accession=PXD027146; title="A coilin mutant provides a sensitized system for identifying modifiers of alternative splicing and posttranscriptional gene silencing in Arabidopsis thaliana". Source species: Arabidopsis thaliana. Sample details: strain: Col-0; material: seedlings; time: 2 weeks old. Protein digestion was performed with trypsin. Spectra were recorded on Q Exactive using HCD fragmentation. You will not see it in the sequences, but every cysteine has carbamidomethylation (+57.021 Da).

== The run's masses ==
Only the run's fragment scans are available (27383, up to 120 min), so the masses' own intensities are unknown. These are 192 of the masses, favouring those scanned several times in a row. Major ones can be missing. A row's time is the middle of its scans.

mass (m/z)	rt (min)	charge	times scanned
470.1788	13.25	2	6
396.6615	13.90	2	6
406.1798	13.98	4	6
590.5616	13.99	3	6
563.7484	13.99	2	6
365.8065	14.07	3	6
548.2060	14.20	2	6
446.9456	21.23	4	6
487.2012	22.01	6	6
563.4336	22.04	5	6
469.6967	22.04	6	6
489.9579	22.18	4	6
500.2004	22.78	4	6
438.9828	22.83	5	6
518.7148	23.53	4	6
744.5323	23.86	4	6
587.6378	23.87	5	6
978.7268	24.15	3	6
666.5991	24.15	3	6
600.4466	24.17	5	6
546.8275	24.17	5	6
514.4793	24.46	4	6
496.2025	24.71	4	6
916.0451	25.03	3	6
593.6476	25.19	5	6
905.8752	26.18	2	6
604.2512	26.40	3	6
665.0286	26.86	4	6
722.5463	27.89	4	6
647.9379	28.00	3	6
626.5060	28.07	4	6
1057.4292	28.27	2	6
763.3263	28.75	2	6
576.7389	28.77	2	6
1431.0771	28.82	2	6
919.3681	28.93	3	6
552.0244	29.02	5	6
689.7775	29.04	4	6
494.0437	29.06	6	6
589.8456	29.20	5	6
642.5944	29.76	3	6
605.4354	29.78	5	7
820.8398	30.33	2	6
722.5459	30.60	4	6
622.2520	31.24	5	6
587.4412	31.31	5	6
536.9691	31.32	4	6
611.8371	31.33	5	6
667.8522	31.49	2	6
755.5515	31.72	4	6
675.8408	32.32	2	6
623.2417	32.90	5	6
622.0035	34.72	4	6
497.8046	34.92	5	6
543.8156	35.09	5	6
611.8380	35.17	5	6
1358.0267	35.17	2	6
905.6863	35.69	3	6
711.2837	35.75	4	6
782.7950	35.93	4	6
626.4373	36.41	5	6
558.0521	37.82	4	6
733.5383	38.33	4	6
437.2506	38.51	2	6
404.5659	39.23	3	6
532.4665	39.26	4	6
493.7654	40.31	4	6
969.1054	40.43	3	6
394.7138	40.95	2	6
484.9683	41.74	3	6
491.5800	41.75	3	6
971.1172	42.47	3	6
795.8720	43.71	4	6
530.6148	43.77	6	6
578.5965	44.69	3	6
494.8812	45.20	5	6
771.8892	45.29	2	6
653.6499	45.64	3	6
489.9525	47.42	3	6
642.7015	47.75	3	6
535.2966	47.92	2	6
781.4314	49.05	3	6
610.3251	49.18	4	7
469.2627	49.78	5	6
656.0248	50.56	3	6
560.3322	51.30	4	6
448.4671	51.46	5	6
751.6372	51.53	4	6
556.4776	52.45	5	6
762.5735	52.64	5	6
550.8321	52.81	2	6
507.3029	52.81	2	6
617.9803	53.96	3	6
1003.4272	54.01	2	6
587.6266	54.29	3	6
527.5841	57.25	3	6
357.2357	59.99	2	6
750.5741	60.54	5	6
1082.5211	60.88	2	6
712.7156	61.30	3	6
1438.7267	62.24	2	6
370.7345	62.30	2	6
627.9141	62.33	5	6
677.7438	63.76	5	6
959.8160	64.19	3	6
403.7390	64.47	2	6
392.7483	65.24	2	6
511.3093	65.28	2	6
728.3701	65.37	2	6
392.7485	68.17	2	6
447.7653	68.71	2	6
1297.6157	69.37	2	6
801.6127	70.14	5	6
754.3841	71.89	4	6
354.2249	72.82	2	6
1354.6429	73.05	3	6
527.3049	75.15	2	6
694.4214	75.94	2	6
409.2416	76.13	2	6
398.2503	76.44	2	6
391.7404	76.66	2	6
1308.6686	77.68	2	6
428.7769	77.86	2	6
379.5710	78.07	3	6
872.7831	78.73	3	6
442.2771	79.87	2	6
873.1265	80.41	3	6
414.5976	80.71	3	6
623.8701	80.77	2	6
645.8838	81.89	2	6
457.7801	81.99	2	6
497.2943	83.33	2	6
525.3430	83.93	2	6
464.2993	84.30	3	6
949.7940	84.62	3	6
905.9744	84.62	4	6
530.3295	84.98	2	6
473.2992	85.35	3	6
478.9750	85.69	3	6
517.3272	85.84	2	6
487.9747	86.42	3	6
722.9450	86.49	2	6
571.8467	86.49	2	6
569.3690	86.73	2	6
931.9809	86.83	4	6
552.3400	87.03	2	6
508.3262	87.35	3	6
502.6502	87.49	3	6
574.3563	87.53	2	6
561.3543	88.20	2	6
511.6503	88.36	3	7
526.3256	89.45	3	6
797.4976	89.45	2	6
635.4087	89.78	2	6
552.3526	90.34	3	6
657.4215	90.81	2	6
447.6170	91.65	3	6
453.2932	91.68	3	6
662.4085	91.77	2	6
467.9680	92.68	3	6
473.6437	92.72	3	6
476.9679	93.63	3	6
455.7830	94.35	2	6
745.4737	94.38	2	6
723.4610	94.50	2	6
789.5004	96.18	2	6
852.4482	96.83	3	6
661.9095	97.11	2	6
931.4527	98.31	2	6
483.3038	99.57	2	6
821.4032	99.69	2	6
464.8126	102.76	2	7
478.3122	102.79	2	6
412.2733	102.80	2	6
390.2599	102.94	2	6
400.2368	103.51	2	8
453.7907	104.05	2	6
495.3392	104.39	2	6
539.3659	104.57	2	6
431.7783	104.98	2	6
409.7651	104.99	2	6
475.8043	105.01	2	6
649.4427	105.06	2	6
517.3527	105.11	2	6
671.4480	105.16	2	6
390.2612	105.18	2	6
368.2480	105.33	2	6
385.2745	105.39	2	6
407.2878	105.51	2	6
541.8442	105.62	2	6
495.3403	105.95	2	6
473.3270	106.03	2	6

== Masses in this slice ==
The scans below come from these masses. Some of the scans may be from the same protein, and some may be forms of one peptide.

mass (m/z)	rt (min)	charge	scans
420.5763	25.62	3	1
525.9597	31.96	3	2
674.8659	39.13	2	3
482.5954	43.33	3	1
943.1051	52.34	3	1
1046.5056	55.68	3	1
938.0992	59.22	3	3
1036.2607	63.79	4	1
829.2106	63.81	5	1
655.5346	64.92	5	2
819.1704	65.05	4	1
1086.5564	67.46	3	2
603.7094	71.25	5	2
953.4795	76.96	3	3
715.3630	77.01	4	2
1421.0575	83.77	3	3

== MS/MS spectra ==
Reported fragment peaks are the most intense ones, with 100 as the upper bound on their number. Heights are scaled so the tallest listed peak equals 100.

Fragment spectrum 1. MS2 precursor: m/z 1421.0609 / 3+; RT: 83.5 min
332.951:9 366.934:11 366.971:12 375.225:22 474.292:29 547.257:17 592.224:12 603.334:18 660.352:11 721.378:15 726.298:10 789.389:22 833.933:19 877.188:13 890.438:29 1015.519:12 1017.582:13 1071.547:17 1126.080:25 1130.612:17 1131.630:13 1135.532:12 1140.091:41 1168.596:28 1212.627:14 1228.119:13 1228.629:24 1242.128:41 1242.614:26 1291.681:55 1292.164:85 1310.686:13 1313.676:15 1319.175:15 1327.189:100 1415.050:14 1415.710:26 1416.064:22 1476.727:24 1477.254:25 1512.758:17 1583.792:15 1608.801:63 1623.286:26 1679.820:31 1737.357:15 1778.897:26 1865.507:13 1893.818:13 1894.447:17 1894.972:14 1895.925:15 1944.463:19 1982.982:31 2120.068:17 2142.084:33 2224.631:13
Annotation: 375.225 = y3; 474.292 = y4; 603.334 = y5; 1017.582 = y9; 1608.801 = y14; 1679.820 = y15; 1778.897 = y16; 1982.982 = y18; 2120.068 = y19; 547.257 = b4; 660.352 = b5; 789.389 = b6; 890.438 = b7; 1228.629 = b11; 721.378 = b13 2+; 1512.758 = b14; 1583.792 = b15; 2142.084 = b20; 1071.547 = b20 2+; 1140.091 = b21 2+; 1168.596 = b22 2+; 1242.128 = b23 2+; 1291.681 = b24 2+; 1327.189 = b25 2+; 1476.727 = b28 2+; 1894.447 = b35 2+; 833.933 = b16-H2O 2+; 1415.050 = prec-H2O 3+; 592.224 = int PSDYE
Proposed peptide: FRQDIETPGLANVAATVMNLHGFVAPSDYETSLIEVVEK
Estimated probability: 99%
Protein: Probable 2,3-bisphosphoglycerate-independent phosphoglycerate mutase 2 (PGM2, Q9M9K1)

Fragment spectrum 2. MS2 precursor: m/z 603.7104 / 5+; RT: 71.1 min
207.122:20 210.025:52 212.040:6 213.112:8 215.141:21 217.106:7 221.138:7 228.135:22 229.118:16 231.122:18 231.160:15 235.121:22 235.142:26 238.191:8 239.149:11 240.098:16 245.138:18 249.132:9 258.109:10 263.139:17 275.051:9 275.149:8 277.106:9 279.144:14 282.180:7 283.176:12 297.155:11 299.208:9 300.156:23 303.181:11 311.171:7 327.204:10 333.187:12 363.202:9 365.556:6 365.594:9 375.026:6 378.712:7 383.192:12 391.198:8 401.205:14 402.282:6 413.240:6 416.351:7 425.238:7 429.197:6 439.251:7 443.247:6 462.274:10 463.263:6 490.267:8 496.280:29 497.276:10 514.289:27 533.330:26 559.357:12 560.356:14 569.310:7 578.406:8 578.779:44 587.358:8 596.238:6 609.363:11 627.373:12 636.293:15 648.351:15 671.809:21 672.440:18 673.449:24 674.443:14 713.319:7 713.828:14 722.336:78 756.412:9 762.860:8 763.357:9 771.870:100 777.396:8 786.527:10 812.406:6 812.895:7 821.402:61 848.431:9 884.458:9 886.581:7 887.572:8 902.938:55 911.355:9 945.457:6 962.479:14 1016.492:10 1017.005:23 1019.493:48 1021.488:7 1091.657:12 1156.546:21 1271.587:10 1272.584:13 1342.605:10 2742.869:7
Annotation: 402.282 = y3; 533.330 = y4; 648.351 = y5; 777.396 = y6; 848.431 = y7; 962.479 = y8; 1019.493 = y9; 1156.546 = y10; 578.779 = y10 2+; 1271.587 = y11; 636.293 = y11 2+; 1342.605 = y12; 671.809 = y12 2+; 722.336 = y13 2+; 771.870 = y14 2+; 821.402 = y15 2+; 902.938 = y16 2+; 1016.492 = y19 2+; 215.141 = b2; 443.247 = b4; 514.289 = b5; 627.373 = b6; 756.412 = b7; 884.458 = b8; 945.457 = y8-NH3; 713.319 = y13-H2O 2+; 713.828 = y13-NH3 2+; 762.860 = y14-H2O 2+; 763.357 = y14-NH3 2+; 812.406 = y15-H2O 2+; 812.895 = y15-NH3 2+; 425.238 = b4-H2O; 496.280 = b5-H2O; 609.363 = b6-H2O; 228.135 = int QV; 229.118 = int LD; 235.142 = int YV-CO; 240.098 = int EQ-H2O; 258.109 = int EQ; 263.139 = int YV; 300.156 = int LDA; 327.204 = int VGGI; 391.198 = int GGIY; 413.240 = int ILDA; 429.197 = int DAIE; 1272.584 = y11 isotope
Proposed peptide: TILDAIEQVGGIYVVTADHGNAEDMVKR
Estimated probability: 99%
Protein: Probable 2,3-bisphosphoglycerate-independent phosphoglycerate mutase 2 (PGM2, Q9M9K1)

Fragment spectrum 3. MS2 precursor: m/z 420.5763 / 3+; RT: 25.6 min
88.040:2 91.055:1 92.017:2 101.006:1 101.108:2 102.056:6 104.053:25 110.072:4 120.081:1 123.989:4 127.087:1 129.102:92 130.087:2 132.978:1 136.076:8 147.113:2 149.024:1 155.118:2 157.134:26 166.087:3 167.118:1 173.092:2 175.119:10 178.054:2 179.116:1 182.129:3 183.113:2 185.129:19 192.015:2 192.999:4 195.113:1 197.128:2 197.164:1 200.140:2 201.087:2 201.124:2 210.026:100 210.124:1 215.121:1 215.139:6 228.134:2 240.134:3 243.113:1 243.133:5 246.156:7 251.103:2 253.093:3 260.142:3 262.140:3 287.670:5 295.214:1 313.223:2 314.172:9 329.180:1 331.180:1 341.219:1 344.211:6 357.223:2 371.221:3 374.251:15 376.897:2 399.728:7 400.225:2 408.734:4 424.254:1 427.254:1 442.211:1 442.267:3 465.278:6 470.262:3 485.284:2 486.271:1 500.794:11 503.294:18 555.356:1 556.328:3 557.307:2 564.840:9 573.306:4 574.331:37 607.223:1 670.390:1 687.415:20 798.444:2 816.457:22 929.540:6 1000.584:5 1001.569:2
Annotation: 175.119 = y1; 246.156 = y2; 374.251 = y3; 503.294 = y4; 574.331 = y5; 287.670 = y5 2+; 687.415 = y6; 344.211 = y6 2+; 816.457 = y7; 408.734 = y7 2+; 929.540 = y8; 465.278 = y8 2+; 1000.584 = y9; 500.794 = y9 2+; 564.840 = y10 2+; 376.897 = y10 3+; 260.142 = b2; 331.180 = b3; 573.306 = b5; 357.223 = y3-NH3; 179.116 = y3-NH3 2+; 485.284 = y4-H2O; 486.271 = y4-NH3; 557.307 = y5-NH3; 670.390 = y6-NH3; 798.444 = y7-H2O; 399.728 = y7-H2O 2+; 243.113 = b2-NH3; 313.223 = int KAL; 314.172 = int ALE; 329.180 = int AEK; 427.254 = int ALEI; 442.267 = int KALE; 101.108 = immonium K; 102.056 = immonium E; 104.053 = immonium M
Proposed peptide: MKALEIAEKAR
Estimated probability: 99%
Protein: Probable 2,3-bisphosphoglycerate-independent phosphoglycerate mutase 2 (PGM2, Q9M9K1)

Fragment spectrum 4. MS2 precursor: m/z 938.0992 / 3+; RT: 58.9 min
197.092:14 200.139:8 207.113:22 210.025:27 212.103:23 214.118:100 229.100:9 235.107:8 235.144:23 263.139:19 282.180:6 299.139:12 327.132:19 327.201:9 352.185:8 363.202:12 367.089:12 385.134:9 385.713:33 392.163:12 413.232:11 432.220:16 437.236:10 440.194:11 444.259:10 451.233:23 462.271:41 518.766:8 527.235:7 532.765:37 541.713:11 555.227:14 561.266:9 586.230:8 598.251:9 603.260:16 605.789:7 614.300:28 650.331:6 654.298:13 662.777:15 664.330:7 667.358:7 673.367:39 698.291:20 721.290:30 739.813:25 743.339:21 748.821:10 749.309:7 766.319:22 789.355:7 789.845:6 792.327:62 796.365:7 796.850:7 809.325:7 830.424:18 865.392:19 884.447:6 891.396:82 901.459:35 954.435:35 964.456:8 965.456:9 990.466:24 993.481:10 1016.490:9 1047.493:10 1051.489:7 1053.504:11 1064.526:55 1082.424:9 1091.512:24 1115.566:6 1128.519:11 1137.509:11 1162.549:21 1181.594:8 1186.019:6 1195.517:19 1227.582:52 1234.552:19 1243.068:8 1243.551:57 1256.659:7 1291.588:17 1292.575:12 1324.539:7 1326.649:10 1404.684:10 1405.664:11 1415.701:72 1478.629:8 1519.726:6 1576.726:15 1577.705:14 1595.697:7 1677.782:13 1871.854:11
Annotation: 432.220 = y4; 561.266 = y5; 721.290 = y6; 792.327 = y7; 891.396 = y8; 990.466 = y9; 1091.512 = y10; 1162.549 = y11; 1291.588 = y12; 1404.684 = y13; 1519.726 = y14; 1576.726 = y15; 1677.782 = y16; 1871.854 = y18; 1051.489 = y20 2+; 1137.509 = y22 2+; 1243.551 = y24 2+; 214.118 = b2; 327.201 = b3; 1128.519 = y22-H2O 2+; 1186.019 = y23-H2O 2+; 1234.552 = y24-H2O 2+; 197.092 = b2-NH3; 385.134 = int PN(deam)GD
Proposed peptide: VNLPN(deam)GDMVGHTGDIEATVVACEAADR
Estimated probability: 95%
Protein: Probable 2,3-bisphosphoglycerate-independent phosphoglycerate mutase 2 (PGM2, Q9M9K1)

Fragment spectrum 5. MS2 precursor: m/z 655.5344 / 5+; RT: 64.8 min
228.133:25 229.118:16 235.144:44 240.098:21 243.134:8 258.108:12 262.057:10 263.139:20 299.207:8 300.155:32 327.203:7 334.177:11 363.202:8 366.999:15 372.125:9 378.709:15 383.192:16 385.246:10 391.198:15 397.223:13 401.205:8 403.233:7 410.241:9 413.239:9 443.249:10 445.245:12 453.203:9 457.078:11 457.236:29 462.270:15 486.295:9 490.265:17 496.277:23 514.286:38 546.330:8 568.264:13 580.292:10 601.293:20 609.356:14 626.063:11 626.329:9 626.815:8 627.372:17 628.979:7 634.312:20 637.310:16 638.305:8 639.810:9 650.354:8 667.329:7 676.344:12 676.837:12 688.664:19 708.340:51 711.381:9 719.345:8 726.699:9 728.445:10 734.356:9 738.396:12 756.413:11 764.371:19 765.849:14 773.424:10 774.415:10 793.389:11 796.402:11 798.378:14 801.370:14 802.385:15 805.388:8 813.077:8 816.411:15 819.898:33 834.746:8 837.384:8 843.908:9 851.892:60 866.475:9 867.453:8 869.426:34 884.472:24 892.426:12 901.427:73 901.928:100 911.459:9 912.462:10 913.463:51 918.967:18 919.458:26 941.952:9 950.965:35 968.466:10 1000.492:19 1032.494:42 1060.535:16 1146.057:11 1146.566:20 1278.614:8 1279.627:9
Relative to scan 2, the neutral mass is about 259.12 Da heavier. The peaks in common include that scan's b4, b5, b6, b7 and b8. Shifted by that mass, divided by the ion's charge: scan 2's y9 to 1278.614 (y11 here), y10 2+ to 708.340 (y12 2+ here), y11 2+ to 765.849 (y13 2+ here), y12 2+ to 801.370 (y14 2+ here), y13 2+ to 851.892 (y15 2+ here).
Annotation: 546.330 = y4; 1278.614 = y11; 639.810 = y11 2+; 708.340 = y12 2+; 765.849 = y13 2+; 801.370 = y14 2+; 851.892 = y15 2+; 568.264 = y15 3+; 901.427 = y16 2+; 601.293 = y16 3+; 950.965 = y17 2+; 634.312 = y17 3+; 1032.494 = y18 2+; 688.664 = y18 3+; 1146.057 = y21 2+; 764.371 = y21 3+; 443.249 = b4; 514.286 = b5; 627.372 = b6; 756.413 = b7; 884.472 = b8; 728.445 = y6-CH4SO; 676.344 = y12-CH4SO 2+; 819.898 = y15-CH4SO 2+; 869.426 = y16-CH4SO 2+; 892.426 = y16-H2O 2+; 918.967 = y17-CH4SO 2+; 941.952 = y17-H2O 2+; 1000.492 = y18-CH4SO 2+; 496.277 = b5-H2O; 609.356 = b6-H2O; 738.396 = b7-H2O; 867.453 = b8-NH3; 486.295 = a5; 228.133 = int GGI; 300.155 = int LDA; 327.203 = int VGGI; 334.177 = int GIY; 391.198 = int GGIY; 413.239 = int ILDA; 901.928 = y16 2+ isotope; 1146.566 = y21 2+ isotope; 1279.627 = y11 isotope
Proposed peptide: TILDAIEQVGGIYVVTADHGNAEDM(ox)VKRDK
Estimated probability: 99%
Protein: Probable 2,3-bisphosphoglycerate-independent phosphoglycerate mutase 2 (PGM2, Q9M9K1)

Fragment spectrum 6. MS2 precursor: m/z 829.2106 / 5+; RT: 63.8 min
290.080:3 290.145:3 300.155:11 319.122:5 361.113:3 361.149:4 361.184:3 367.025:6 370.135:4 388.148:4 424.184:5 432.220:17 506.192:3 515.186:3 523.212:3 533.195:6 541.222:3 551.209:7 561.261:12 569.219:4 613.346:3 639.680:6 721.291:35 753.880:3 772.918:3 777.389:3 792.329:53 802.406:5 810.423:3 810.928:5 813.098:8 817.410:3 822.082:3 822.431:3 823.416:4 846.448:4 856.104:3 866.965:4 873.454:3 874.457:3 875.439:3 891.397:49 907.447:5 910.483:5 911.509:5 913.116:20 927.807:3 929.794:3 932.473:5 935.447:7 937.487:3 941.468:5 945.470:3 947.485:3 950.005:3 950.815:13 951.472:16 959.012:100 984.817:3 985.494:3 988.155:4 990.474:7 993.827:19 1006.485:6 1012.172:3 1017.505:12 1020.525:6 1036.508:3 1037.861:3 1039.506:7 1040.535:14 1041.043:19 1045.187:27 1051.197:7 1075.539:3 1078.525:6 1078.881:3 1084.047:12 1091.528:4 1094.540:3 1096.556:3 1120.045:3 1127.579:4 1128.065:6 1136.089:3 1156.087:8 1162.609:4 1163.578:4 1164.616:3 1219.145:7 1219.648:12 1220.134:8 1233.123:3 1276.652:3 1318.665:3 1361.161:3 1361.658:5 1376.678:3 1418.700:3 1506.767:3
Annotation: 290.145 = y2; 361.184 = y3; 432.220 = y4; 561.261 = y5; 721.291 = y6; 361.149 = y6 2+; 792.329 = y7; 891.397 = y8; 990.474 = y9; 300.155 = b3; 947.485 = b9; 1075.539 = b10; 1020.525 = b19 2+; 822.082 = b23 3+; 913.116 = b26 3+; 950.815 = b27 3+; 993.827 = b28 3+; 1017.505 = b29 3+; 1051.197 = b30 3+
Proposed peptide: DAILSGKFDQVRVNLPNGDMVGHTGDIEATVVACEAADR isolated at M+1
Estimated probability: 80%
Also possible: DAILSGKFDQVRVNLPN(deam)GDMVGHTGDIEATVVACEAADR, probability 5%
Protein: Probable 2,3-bisphosphoglycerate-independent phosphoglycerate mutase 2 (PGM2, Q9M9K1)

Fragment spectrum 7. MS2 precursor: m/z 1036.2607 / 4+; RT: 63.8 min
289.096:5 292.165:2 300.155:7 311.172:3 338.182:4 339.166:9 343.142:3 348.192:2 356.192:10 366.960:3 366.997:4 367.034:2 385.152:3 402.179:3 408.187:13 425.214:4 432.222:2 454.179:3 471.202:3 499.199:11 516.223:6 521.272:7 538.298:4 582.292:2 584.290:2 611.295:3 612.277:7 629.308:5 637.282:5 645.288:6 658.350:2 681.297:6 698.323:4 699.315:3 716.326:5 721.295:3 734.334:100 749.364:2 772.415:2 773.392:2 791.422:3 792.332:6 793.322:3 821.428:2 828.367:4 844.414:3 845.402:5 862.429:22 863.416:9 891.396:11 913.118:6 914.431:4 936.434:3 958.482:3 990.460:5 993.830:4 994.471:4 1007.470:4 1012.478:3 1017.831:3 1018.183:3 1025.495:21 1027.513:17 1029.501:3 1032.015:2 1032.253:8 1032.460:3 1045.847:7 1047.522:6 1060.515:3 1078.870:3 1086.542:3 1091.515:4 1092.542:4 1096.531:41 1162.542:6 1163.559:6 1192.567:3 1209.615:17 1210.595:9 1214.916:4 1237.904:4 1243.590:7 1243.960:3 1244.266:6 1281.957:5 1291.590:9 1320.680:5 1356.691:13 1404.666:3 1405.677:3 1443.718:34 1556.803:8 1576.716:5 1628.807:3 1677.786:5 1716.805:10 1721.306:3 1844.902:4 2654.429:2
Against scan 4, this peptide measures about 1329.74 Da heavier. Recurring here: scan 4's y8, y9, y10, y11, y12, y13, y15 and y16.
Annotation: 432.222 = y4; 721.295 = y6; 792.332 = y7; 891.396 = y8; 990.460 = y9; 1091.515 = y10; 1162.542 = y11; 1291.590 = y12; 1404.666 = y13; 1576.716 = y15; 1677.786 = y16; 936.434 = y18 2+; 1214.916 = y34 3+; 300.155 = b3; 772.415 = b14 2+; 1086.542 = b20 2+; 1017.831 = b29 3+; 1032.015 = prec-NH3 4+; 1405.677 = y13 isotope
Proposed peptide: DAILSGKFDQVRVNLPN(deam)GDMVGHTGDIEATVVACEAADR
Estimated probability: 55%
Also possible: DAILSGKFDQVRVNLPNGDMVGHTGDIEATVVACEAADR isolated at M+1, probability 30%
A deamidated peptide is hard to tell from a heavier isotope of the unmodified one.
Protein: Probable 2,3-bisphosphoglycerate-independent phosphoglycerate mutase 2 (PGM2, Q9M9K1)

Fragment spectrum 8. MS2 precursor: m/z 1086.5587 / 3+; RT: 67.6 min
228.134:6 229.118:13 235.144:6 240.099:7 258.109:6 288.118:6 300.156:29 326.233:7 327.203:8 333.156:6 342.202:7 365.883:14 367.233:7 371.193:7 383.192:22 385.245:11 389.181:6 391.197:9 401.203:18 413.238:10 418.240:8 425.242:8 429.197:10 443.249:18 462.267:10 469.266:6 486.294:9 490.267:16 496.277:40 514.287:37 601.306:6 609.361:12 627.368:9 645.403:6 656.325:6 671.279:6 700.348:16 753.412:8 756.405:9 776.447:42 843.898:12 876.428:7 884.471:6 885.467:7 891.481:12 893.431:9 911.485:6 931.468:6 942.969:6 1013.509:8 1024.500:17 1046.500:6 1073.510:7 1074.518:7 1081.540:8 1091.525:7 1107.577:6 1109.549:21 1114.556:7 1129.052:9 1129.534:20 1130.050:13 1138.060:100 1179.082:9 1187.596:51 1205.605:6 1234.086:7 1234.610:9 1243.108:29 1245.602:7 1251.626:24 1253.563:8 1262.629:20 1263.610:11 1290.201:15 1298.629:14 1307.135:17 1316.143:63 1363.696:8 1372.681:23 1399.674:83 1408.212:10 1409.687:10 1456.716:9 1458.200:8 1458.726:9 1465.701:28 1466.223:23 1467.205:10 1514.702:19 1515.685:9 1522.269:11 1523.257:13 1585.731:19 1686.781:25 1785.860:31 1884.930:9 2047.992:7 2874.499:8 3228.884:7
Relative to scan 5, the neutral mass is about 15.98 Da lighter. The peaks in common include scan 5's b4, b5, b6, b7 and b8. Moved by the same mass, divided by the ion's charge: that scan's y11 to 1262.629, y12 2+ to 700.348, y15 2+ to 843.898, y16 2+ to 893.431, y17 2+ to 942.969.
Annotation: 418.240 = y3; 645.403 = y5; 776.447 = y6; 891.481 = y7; 1205.605 = y10; 1262.629 = y11; 1399.674 = y12; 700.348 = y12 2+; 1514.702 = y13; 1585.731 = y14; 1686.781 = y15; 843.898 = y15 2+; 1785.860 = y16; 893.431 = y16 2+; 1884.930 = y17; 942.969 = y17 2+; 2047.992 = y18; 1024.500 = y18 2+; 1109.549 = y20 2+; 1138.060 = y21 2+; 1187.596 = y22 2+; 1251.626 = y23 2+; 1316.143 = y24 2+; 1372.681 = y25 2+; 1408.212 = y26 2+; 1465.701 = y27 2+; 1522.269 = y28 2+; 443.249 = b4; 514.287 = b5; 627.368 = b6; 756.405 = b7; 884.471 = b8; 1307.135 = b25 2+; 1074.518 = y9-NH3; 1245.602 = y11-NH3; 1129.052 = y21-H2O 2+; 1129.534 = y21-NH3 2+; 1179.082 = y22-NH3 2+; 1243.108 = y23-NH3 2+; 1363.696 = y25-H2O 2+; 1456.716 = y27-H2O 2+; 425.242 = b4-H2O; 496.277 = b5-H2O; 609.361 = b6-H2O; 1298.629 = b25-NH3 2+; 486.294 = a5; 228.134 = int QV; 229.118 = int LD; 240.099 = int EQ-H2O; 258.109 = int EQ; 288.118 = int TAD; 300.156 = int LDA; 327.203 = int VGGI; 342.202 = int ILD; 371.193 = int IEQ; 391.197 = int GGIY; 413.238 = int ILDA; 429.197 = int DAIE
Proposed peptide: TILDAIEQVGGIYVVTADHGNAEDMVKRDK
Estimated probability: 99%
Protein: Probable 2,3-bisphosphoglycerate-independent phosphoglycerate mutase 2 (PGM2, Q9M9K1)

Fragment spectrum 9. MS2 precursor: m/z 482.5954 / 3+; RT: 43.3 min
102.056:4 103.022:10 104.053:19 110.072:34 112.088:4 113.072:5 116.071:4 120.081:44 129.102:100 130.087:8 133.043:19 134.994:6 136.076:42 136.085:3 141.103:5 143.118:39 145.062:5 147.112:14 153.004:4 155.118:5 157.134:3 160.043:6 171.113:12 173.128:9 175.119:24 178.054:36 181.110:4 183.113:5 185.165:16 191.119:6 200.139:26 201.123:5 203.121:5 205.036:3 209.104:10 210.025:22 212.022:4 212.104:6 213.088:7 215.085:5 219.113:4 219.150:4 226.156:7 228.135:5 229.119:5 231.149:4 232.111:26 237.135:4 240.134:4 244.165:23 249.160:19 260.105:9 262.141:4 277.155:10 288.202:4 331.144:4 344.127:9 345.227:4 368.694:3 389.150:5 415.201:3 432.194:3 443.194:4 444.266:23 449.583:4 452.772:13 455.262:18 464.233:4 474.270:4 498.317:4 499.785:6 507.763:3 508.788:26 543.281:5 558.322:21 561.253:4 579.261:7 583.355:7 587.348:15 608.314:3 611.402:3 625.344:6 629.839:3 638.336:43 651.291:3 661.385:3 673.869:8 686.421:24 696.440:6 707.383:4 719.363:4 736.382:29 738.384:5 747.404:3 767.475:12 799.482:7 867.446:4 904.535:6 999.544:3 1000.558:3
Annotation: 175.119 = y1; 444.266 = y8 2+; 508.788 = y9 2+; 558.322 = y10 2+; 638.336 = y11 2+; 171.113 = b2; 331.144 = b3; 498.317 = y4-NH3; 611.402 = y5-NH3; 999.544 = y9-NH3; 499.785 = y9-H2O 2+; 143.118 = a2; 260.105 = int AGM; 389.150 = int CVE; 102.056 = immonium E; 104.053 = immonium M; 112.088 = immonium R-NH3; 133.043 = immonium C(cam)
Proposed peptide: AVCVEAGMLALRR
Estimated probability: 90%
Protein: 26S proteasome regulatory subunit 6A homolog A (RPT5A, Q9SEI2) (or a close relative)
Another precursor seems to contribute: DGMKFPDMVHALKPNPK (4+, m/z 482.00): 147.112 = y1; 244.165 = y2; 432.194 = b4; 455.262 = y4; 579.261 = b5; 583.355 = y5; 696.440 = y6; 767.475 = y7; 904.535 = y8

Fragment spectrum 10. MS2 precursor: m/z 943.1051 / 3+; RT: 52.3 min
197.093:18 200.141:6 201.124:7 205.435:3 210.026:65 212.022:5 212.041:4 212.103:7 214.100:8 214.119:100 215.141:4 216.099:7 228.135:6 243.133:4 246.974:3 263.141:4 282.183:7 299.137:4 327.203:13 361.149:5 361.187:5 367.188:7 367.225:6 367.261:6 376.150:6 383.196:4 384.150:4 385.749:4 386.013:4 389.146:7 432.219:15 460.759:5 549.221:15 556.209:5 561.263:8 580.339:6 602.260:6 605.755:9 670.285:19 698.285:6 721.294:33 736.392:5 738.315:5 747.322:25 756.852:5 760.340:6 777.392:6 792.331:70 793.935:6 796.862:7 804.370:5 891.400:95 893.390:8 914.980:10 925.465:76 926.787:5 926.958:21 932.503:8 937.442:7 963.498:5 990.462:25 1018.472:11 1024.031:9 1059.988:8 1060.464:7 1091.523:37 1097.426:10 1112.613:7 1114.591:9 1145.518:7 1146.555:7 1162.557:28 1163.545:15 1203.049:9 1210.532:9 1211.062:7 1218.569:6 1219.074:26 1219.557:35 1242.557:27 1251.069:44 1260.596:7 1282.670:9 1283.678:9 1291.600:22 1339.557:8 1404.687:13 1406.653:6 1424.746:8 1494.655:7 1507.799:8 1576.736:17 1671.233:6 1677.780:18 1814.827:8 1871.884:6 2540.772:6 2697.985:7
Relative to scan 4, the neutral mass is about 15.02 Da heavier. The peaks in common include that scan's y9, y10, y11, y12, y13, y15, y16 and y18. Moved by the same mass, divided by the ion's charge: that scan's y24 2+ to 1251.069.
Annotation: 361.187 = y3; 432.219 = y4; 561.263 = y5; 721.294 = y6; 361.149 = y6 2+; 792.331 = y7; 891.400 = y8; 990.462 = y9; 1091.523 = y10; 1162.557 = y11; 1291.600 = y12; 1404.687 = y13; 1576.736 = y15; 1677.780 = y16; 1814.827 = y17; 1871.884 = y18; 1145.518 = y22 2+; 1251.069 = y24 2+; 214.119 = b2; 327.203 = b3; 1242.557 = y24-NH3 2+; 197.093 = b2-NH3; 760.340 = b15-NH3 2+; 1260.596 = b25-H2O 2+; 937.442 = prec-NH3 3+; 200.141 = int NL-CO; 201.124 = int TV; 212.103 = int PN; 215.141 = int IE-CO; 228.135 = int NL; 243.133 = int IE; 384.150 = int PNGD
Proposed peptide: VNLPNGDM(ox)VGHTGDIEATVVACEAADR
Estimated probability: 99%
Protein: Probable 2,3-bisphosphoglycerate-independent phosphoglycerate mutase 2 (PGM2, Q9M9K1)

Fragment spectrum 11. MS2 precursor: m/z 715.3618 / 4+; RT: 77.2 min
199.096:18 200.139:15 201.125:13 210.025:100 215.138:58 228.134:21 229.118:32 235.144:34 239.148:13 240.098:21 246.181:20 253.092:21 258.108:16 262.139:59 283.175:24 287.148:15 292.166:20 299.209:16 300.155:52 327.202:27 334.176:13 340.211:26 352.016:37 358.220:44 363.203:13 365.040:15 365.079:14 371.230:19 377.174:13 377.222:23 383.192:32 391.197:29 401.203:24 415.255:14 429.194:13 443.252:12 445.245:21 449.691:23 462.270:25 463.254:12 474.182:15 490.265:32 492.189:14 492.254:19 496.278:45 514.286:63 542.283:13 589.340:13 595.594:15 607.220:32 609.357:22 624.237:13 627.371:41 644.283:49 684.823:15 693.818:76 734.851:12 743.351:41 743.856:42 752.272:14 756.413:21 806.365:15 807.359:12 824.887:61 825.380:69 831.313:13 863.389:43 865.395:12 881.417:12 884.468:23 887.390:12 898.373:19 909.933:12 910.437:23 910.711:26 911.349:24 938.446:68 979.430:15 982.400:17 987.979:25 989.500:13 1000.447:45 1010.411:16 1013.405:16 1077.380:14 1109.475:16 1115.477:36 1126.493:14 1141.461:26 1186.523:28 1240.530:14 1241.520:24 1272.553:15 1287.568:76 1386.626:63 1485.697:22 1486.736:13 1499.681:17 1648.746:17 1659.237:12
Compared with scan 2, the neutral mass is about 156.10 Da lighter. The peaks in common include scan 2's b2, b4, b5, b6, b7 and b8. Moved by the same mass: that scan's y3 to 246.181 (y2 here), y5 to 492.254 (y4 here), y8 to 806.365 (y7 here), y9 to 863.389 (y8 here), y10 to 1000.447 (y9 here).
Annotation: 246.181 = y2; 377.222 = y3; 492.254 = y4; 806.365 = y7; 863.389 = y8; 1000.447 = y9; 1115.477 = y10; 1186.523 = y11; 1287.568 = y12; 644.283 = y12 2+; 1386.626 = y13; 693.818 = y13 2+; 1485.697 = y14; 743.351 = y14 2+; 1648.746 = y15; 824.887 = y15 2+; 881.417 = y16 2+; 909.933 = y17 2+; 938.446 = y18 2+; 987.979 = y19 2+; 215.138 = b2; 443.252 = b4; 514.286 = b5; 627.371 = b6; 756.413 = b7; 884.468 = b8; 684.823 = y13-H2O 2+; 496.278 = b5-H2O; 609.357 = b6-H2O; 989.500 = b19-H2O 2+; 415.255 = a4; 200.139 = int QV-CO; 201.125 = int VT; 228.134 = int QV; 229.118 = int LD; 240.098 = int EQ-H2O; 253.092 = int DH; 258.108 = int EQ; 300.155 = int LDA; 327.202 = int VGGI; 334.176 = int GIY; 371.230 = int VVTA; 391.197 = int GGIY; 429.194 = int DAIE; 463.254 = int YVVT; 743.856 = y14 2+ isotope; 910.437 = y17 2+ isotope
Proposed peptide: TILDAIEQVGGIYVVTADHGNAEDMVK
Estimated probability: 99%
Protein: Probable 2,3-bisphosphoglycerate-independent phosphoglycerate mutase 2 (PGM2, Q9M9K1)

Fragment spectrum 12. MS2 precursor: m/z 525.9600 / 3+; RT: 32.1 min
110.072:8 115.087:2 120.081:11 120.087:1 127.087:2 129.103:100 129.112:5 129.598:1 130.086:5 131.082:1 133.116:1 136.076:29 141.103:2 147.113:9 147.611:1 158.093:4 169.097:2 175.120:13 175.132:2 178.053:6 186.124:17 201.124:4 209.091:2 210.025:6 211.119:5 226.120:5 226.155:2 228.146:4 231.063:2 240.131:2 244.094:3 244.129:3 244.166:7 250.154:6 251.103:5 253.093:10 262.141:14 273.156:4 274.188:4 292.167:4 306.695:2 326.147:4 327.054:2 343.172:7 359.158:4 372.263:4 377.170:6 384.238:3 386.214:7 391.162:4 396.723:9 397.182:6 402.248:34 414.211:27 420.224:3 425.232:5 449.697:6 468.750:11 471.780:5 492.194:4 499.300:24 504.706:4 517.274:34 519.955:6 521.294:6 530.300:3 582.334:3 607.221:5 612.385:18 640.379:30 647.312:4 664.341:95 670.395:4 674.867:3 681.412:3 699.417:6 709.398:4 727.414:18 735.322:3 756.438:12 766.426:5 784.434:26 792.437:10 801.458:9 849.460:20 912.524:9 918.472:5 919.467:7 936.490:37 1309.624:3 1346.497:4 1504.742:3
Annotation: 175.120 = y1; 274.188 = y2; 402.248 = y3; 517.274 = y4; 664.341 = y5; 792.437 = y6; 396.723 = y6 2+; 849.460 = y7; 425.232 = y7 2+; 936.490 = y8; 468.750 = y8 2+; 674.867 = y12 2+; 228.146 = b2; 343.172 = b3; 414.211 = b4; 640.379 = b6; 727.414 = b7; 784.434 = b8; 912.524 = b9; 530.300 = b10 2+; 158.093 = y1-NH3; 384.238 = y3-H2O; 647.312 = y5-NH3; 918.472 = y8-H2O; 919.467 = y8-NH3; 211.119 = b2-NH3; 326.147 = b3-NH3; 397.182 = b4-NH3; 709.398 = b7-H2O; 766.426 = b8-H2O; 521.294 = b10-H2O 2+; 386.214 = a4; 612.385 = a6; 699.417 = a7; 756.438 = a8; 519.955 = prec-H2O 3+; 186.124 = int GK; 201.124 = int LS; 244.094 = int DQ; 273.156 = int SGK; 391.162 = int FDQ; 420.224 = int SGKF; 120.081 = immonium F; 129.112 = immonium R
Proposed peptide: ARDAILSGKFDQVR
Estimated probability: 99%
Protein: Probable 2,3-bisphosphoglycerate-independent phosphoglycerate mutase 2 (PGM2, Q9M9K1) (or a close relative)

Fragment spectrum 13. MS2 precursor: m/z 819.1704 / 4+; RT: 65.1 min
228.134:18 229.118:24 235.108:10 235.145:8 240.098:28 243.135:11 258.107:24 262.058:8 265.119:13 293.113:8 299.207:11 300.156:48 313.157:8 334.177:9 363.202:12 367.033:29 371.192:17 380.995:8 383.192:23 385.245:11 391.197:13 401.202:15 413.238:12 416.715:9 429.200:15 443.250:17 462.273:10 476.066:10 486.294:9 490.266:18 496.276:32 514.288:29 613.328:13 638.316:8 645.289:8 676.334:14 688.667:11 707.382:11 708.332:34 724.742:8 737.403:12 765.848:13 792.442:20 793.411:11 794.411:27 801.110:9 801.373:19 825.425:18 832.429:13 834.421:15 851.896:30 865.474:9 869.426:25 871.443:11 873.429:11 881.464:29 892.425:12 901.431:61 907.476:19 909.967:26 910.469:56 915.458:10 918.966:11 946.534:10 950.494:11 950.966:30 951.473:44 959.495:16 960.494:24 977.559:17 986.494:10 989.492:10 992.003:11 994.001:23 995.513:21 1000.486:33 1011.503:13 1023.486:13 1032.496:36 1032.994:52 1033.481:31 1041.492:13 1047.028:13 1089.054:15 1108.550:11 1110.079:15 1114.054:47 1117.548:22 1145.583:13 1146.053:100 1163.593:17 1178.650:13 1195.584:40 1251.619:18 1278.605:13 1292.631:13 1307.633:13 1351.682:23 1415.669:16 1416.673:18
The same neutral mass as scan 5, in a different charge state and at about the same time. The peaks in common include scan 5's y13 2+, y14 2+, y15 2+, y16 2+, y17 2+, y18 2+, y18 3+ and y21 2+.
Annotation: 792.442 = y6; 907.476 = y7; 1278.605 = y11; 1415.669 = y12; 708.332 = y12 2+; 765.848 = y13 2+; 801.373 = y14 2+; 851.896 = y15 2+; 901.431 = y16 2+; 950.966 = y17 2+; 1032.496 = y18 2+; 688.667 = y18 3+; 1117.548 = y20 2+; 1146.053 = y21 2+; 1195.584 = y22 2+; 443.250 = b4; 514.288 = b5; 1351.682 = y12-CH4SO; 869.426 = y16-CH4SO 2+; 892.425 = y16-H2O 2+; 918.966 = y17-CH4SO 2+; 1023.486 = y18-H2O 2+; 1108.550 = y20-H2O 2+; 1114.054 = y21-CH4SO 2+; 1163.593 = y22-CH4SO 2+; 496.276 = b5-H2O; 486.294 = a5; 228.134 = int GGI; 300.156 = int LDA; 334.177 = int GIY; 371.192 = int IEQ; 391.197 = int GGIY; 413.238 = int ILDA; 429.200 = int DAIE; 951.473 = y17 2+ isotope; 1032.994 = y18 2+ isotope; 1416.673 = y12 isotope
Proposed peptide: TILDAIEQVGGIYVVTADHGNAEDM(ox)VKRDK
Estimated probability: 90%
Protein: Probable 2,3-bisphosphoglycerate-independent phosphoglycerate mutase 2 (PGM2, Q9M9K1)

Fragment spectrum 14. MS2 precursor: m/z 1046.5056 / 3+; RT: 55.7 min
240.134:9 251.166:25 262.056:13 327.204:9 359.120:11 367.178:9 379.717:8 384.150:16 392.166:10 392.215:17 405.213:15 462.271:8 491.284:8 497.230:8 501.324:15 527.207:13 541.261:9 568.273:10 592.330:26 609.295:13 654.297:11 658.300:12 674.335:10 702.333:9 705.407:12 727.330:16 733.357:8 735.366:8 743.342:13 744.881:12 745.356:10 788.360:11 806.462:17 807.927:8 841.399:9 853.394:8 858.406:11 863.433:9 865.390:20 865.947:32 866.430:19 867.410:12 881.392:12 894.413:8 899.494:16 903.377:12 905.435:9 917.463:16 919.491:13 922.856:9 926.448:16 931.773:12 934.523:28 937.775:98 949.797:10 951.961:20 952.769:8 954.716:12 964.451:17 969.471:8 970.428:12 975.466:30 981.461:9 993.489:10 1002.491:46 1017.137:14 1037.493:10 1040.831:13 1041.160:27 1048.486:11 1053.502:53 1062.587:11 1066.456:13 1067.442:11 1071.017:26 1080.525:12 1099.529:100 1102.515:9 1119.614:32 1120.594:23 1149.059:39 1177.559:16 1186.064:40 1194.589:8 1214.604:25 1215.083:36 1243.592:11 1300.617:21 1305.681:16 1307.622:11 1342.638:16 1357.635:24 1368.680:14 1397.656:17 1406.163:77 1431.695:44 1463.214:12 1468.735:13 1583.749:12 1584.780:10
Compared with scan 10, this peptide measures about 310.20 Da heavier. Shared peaks include scan 10's b3. Moved by the same mass, divided by the ion's charge: that scan's y22 2+ to 1300.617 (y25 2+ here), y24 2+ to 1406.163 (y27 2+ here).
Annotation: 501.324 = y4; 251.166 = y4 2+; 379.717 = y7 2+; 609.295 = y11 2+; 744.881 = y14 2+; 865.947 = y16 2+; 951.961 = y18 2+; 1002.491 = y19 2+; 1071.017 = y20 2+; 1099.529 = y21 2+; 1149.059 = y22 2+; 1214.604 = y23 2+; 1300.617 = y25 2+; 1357.635 = y26 2+; 1406.163 = y27 2+; 937.775 = y27 3+; 975.466 = y28 3+; 327.204 = b3; 841.399 = b8; 993.489 = y19-H2O 2+; 1397.656 = y27-NH3 2+; 1037.493 = b21-NH3 2+; 1040.831 = prec-NH3 3+; 384.150 = int PNGD; 1041.160 = prec-NH3 3+ isotope
Proposed peptide: VNLPNGDMVGHTGDIEATVVACEAADRAVR
Estimated probability: 90%
Protein: Probable 2,3-bisphosphoglycerate-independent phosphoglycerate mutase 2 (PGM2, Q9M9K1)

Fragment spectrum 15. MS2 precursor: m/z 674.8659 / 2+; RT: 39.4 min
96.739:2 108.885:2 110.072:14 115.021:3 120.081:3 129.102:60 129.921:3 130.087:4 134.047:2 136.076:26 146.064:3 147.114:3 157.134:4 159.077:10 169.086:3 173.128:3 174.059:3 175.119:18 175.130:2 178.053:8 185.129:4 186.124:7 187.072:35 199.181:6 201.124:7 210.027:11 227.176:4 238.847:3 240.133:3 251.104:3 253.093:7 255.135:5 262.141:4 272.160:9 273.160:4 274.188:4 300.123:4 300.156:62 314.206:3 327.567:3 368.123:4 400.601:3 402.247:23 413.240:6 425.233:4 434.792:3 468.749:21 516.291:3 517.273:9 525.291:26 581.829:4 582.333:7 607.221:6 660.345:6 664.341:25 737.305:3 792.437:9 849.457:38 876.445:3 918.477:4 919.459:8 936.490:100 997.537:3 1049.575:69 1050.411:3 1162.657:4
Relative to scan 12, this peptide measures about 227.14 Da lighter. Recurring here: that scan's y3, y4, y5, y6, y7, y7 2+, y8 and y8 2+. Moved by the same mass: that scan's b4 to 187.072 (b2 here), b6 to 413.240 (b4 here).
Annotation: 175.119 = y1; 274.188 = y2; 402.247 = y3; 517.273 = y4; 664.341 = y5; 792.437 = y6; 849.457 = y7; 425.233 = y7 2+; 936.490 = y8; 468.749 = y8 2+; 1049.575 = y9; 525.291 = y9 2+; 1162.657 = y10; 581.829 = y10 2+; 187.072 = b2; 300.156 = b3; 413.240 = b4; 918.477 = y8-H2O; 919.459 = y8-NH3; 516.291 = y9-H2O 2+; 159.077 = a2; 272.160 = a3; 157.134 = int AI-CO; 173.128 = int LS-CO; 185.129 = int AI; 186.124 = int GK; 199.181 = int IL-CO; 201.124 = int LS; 227.176 = int IL; 314.206 = int ILS; 120.081 = immonium F
Proposed peptide: DAILSGKFDQVR
Estimated probability: 99%
Protein: Probable 2,3-bisphosphoglycerate-independent phosphoglycerate mutase 2 (PGM2, Q9M9K1) (or a close relative)

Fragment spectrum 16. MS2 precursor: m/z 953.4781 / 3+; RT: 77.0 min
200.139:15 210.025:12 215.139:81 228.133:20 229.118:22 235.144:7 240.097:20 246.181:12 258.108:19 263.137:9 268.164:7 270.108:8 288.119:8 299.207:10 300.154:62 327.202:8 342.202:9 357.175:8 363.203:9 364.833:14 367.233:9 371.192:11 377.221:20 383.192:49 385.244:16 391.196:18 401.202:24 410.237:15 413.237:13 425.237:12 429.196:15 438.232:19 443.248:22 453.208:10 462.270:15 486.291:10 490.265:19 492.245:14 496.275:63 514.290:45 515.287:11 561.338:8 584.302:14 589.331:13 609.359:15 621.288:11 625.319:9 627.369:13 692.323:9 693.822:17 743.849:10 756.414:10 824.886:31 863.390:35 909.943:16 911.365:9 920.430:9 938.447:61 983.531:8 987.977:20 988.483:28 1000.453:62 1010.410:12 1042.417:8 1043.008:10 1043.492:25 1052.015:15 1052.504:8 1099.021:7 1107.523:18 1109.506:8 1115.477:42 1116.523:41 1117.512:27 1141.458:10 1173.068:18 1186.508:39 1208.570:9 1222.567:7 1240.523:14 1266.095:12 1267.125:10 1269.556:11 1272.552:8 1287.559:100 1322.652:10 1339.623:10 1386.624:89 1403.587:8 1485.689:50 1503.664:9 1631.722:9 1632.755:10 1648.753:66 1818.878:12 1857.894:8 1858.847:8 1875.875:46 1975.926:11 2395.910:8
The same neutral mass as scan 11, at another charge and at about the same time. The peaks in common include that scan's y13, y13 2+, y14, y15, y15 2+, y17 2+, y18 2+ and y19 2+.
Annotation: 246.181 = y2; 377.221 = y3; 492.245 = y4; 621.288 = y5; 692.323 = y6; 863.390 = y8; 1000.453 = y9; 1115.477 = y10; 1186.508 = y11; 1287.559 = y12; 1386.624 = y13; 693.822 = y13 2+; 1485.689 = y14; 1648.753 = y15; 824.886 = y15 2+; 1818.878 = y17; 909.943 = y17 2+; 1875.875 = y18; 938.447 = y18 2+; 987.977 = y19 2+; 1052.015 = y20 2+; 1116.523 = y21 2+; 1173.068 = y22 2+; 1266.095 = y24 2+; 1322.652 = y25 2+; 215.139 = b2; 443.248 = b4; 514.290 = b5; 627.369 = b6; 756.414 = b7; 983.531 = b9; 1269.556 = y12-H2O; 1631.722 = y15-NH3; 1857.894 = y18-H2O; 1858.847 = y18-NH3; 1043.008 = y20-H2O 2+; 1043.492 = y20-NH3 2+; 1107.523 = y21-H2O 2+; 425.237 = b4-H2O; 496.275 = b5-H2O; 609.359 = b6-H2O; 486.291 = a5; 200.139 = int QV-CO; 228.133 = int QV; 229.118 = int LD; 235.144 = int YV-CO; 240.097 = int EQ-H2O; 258.108 = int EQ; 263.137 = int YV; 270.108 = int TAD-H2O; 288.119 = int TAD; 300.154 = int LDA; 327.202 = int VGGI; 342.202 = int ILD; 357.175 = int EQV; 371.192 = int IEQ; 391.196 = int GGIY; 413.237 = int ILDA; 429.196 = int DAIE; 988.483 = y19 2+ isotope
Proposed peptide: TILDAIEQVGGIYVVTADHGNAEDMVK
Estimated probability: 99%
Protein: Probable 2,3-bisphosphoglycerate-independent phosphoglycerate mutase 2 (PGM2, Q9M9K1)

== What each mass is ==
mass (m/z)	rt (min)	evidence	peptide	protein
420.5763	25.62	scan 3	MKALEIAEKAR	PGM2
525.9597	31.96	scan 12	ARDAILSGKFDQVR	PGM2 (or a close relative)
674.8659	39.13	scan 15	DAILSGKFDQVR	PGM2 (or a close relative)
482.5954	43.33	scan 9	AVCVEAGMLALRR	RPT5A (or a close relative)
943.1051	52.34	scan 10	VNLPNGDM(ox)VGHTGDIEATVVACEAADR	PGM2
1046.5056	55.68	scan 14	VNLPNGDMVGHTGDIEATVVACEAADRAVR	PGM2
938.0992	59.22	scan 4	VNLPN(deam)GDMVGHTGDIEATVVACEAADR	PGM2
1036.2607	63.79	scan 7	DAILSGKFDQVRVNLPN(deam)GDMVGHTGDIEATVVACEAADR (uncertain)	PGM2
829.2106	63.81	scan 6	DAILSGKFDQVRVNLPNGDMVGHTGDIEATVVACEAADR isolated at M+1 (modification uncertain)	PGM2
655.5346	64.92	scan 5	TILDAIEQVGGIYVVTADHGNAEDM(ox)VKRDK	PGM2
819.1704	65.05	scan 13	TILDAIEQVGGIYVVTADHGNAEDM(ox)VKRDK	PGM2
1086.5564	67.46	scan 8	TILDAIEQVGGIYVVTADHGNAEDMVKRDK	PGM2
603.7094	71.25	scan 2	TILDAIEQVGGIYVVTADHGNAEDMVKR	PGM2
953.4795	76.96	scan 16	TILDAIEQVGGIYVVTADHGNAEDMVK	PGM2
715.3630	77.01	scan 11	TILDAIEQVGGIYVVTADHGNAEDMVK	PGM2
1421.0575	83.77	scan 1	FRQDIETPGLANVAATVMNLHGFVAPSDYETSLIEVVEK	PGM2

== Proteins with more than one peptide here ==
- Scans 1, 2, 3, 4, 5, 6, 7, 8, 10, 11, 12, 13, 14, 15 and 16: 10 peptides of Probable 2,3-bisphosphoglycerate-independent phosphoglycerate mutase 2 (PGM2, Q9M9K1). These scans cover residues 402-484 and 522-560 of its 560 residues. 2 of the peptides could also come from a close relative.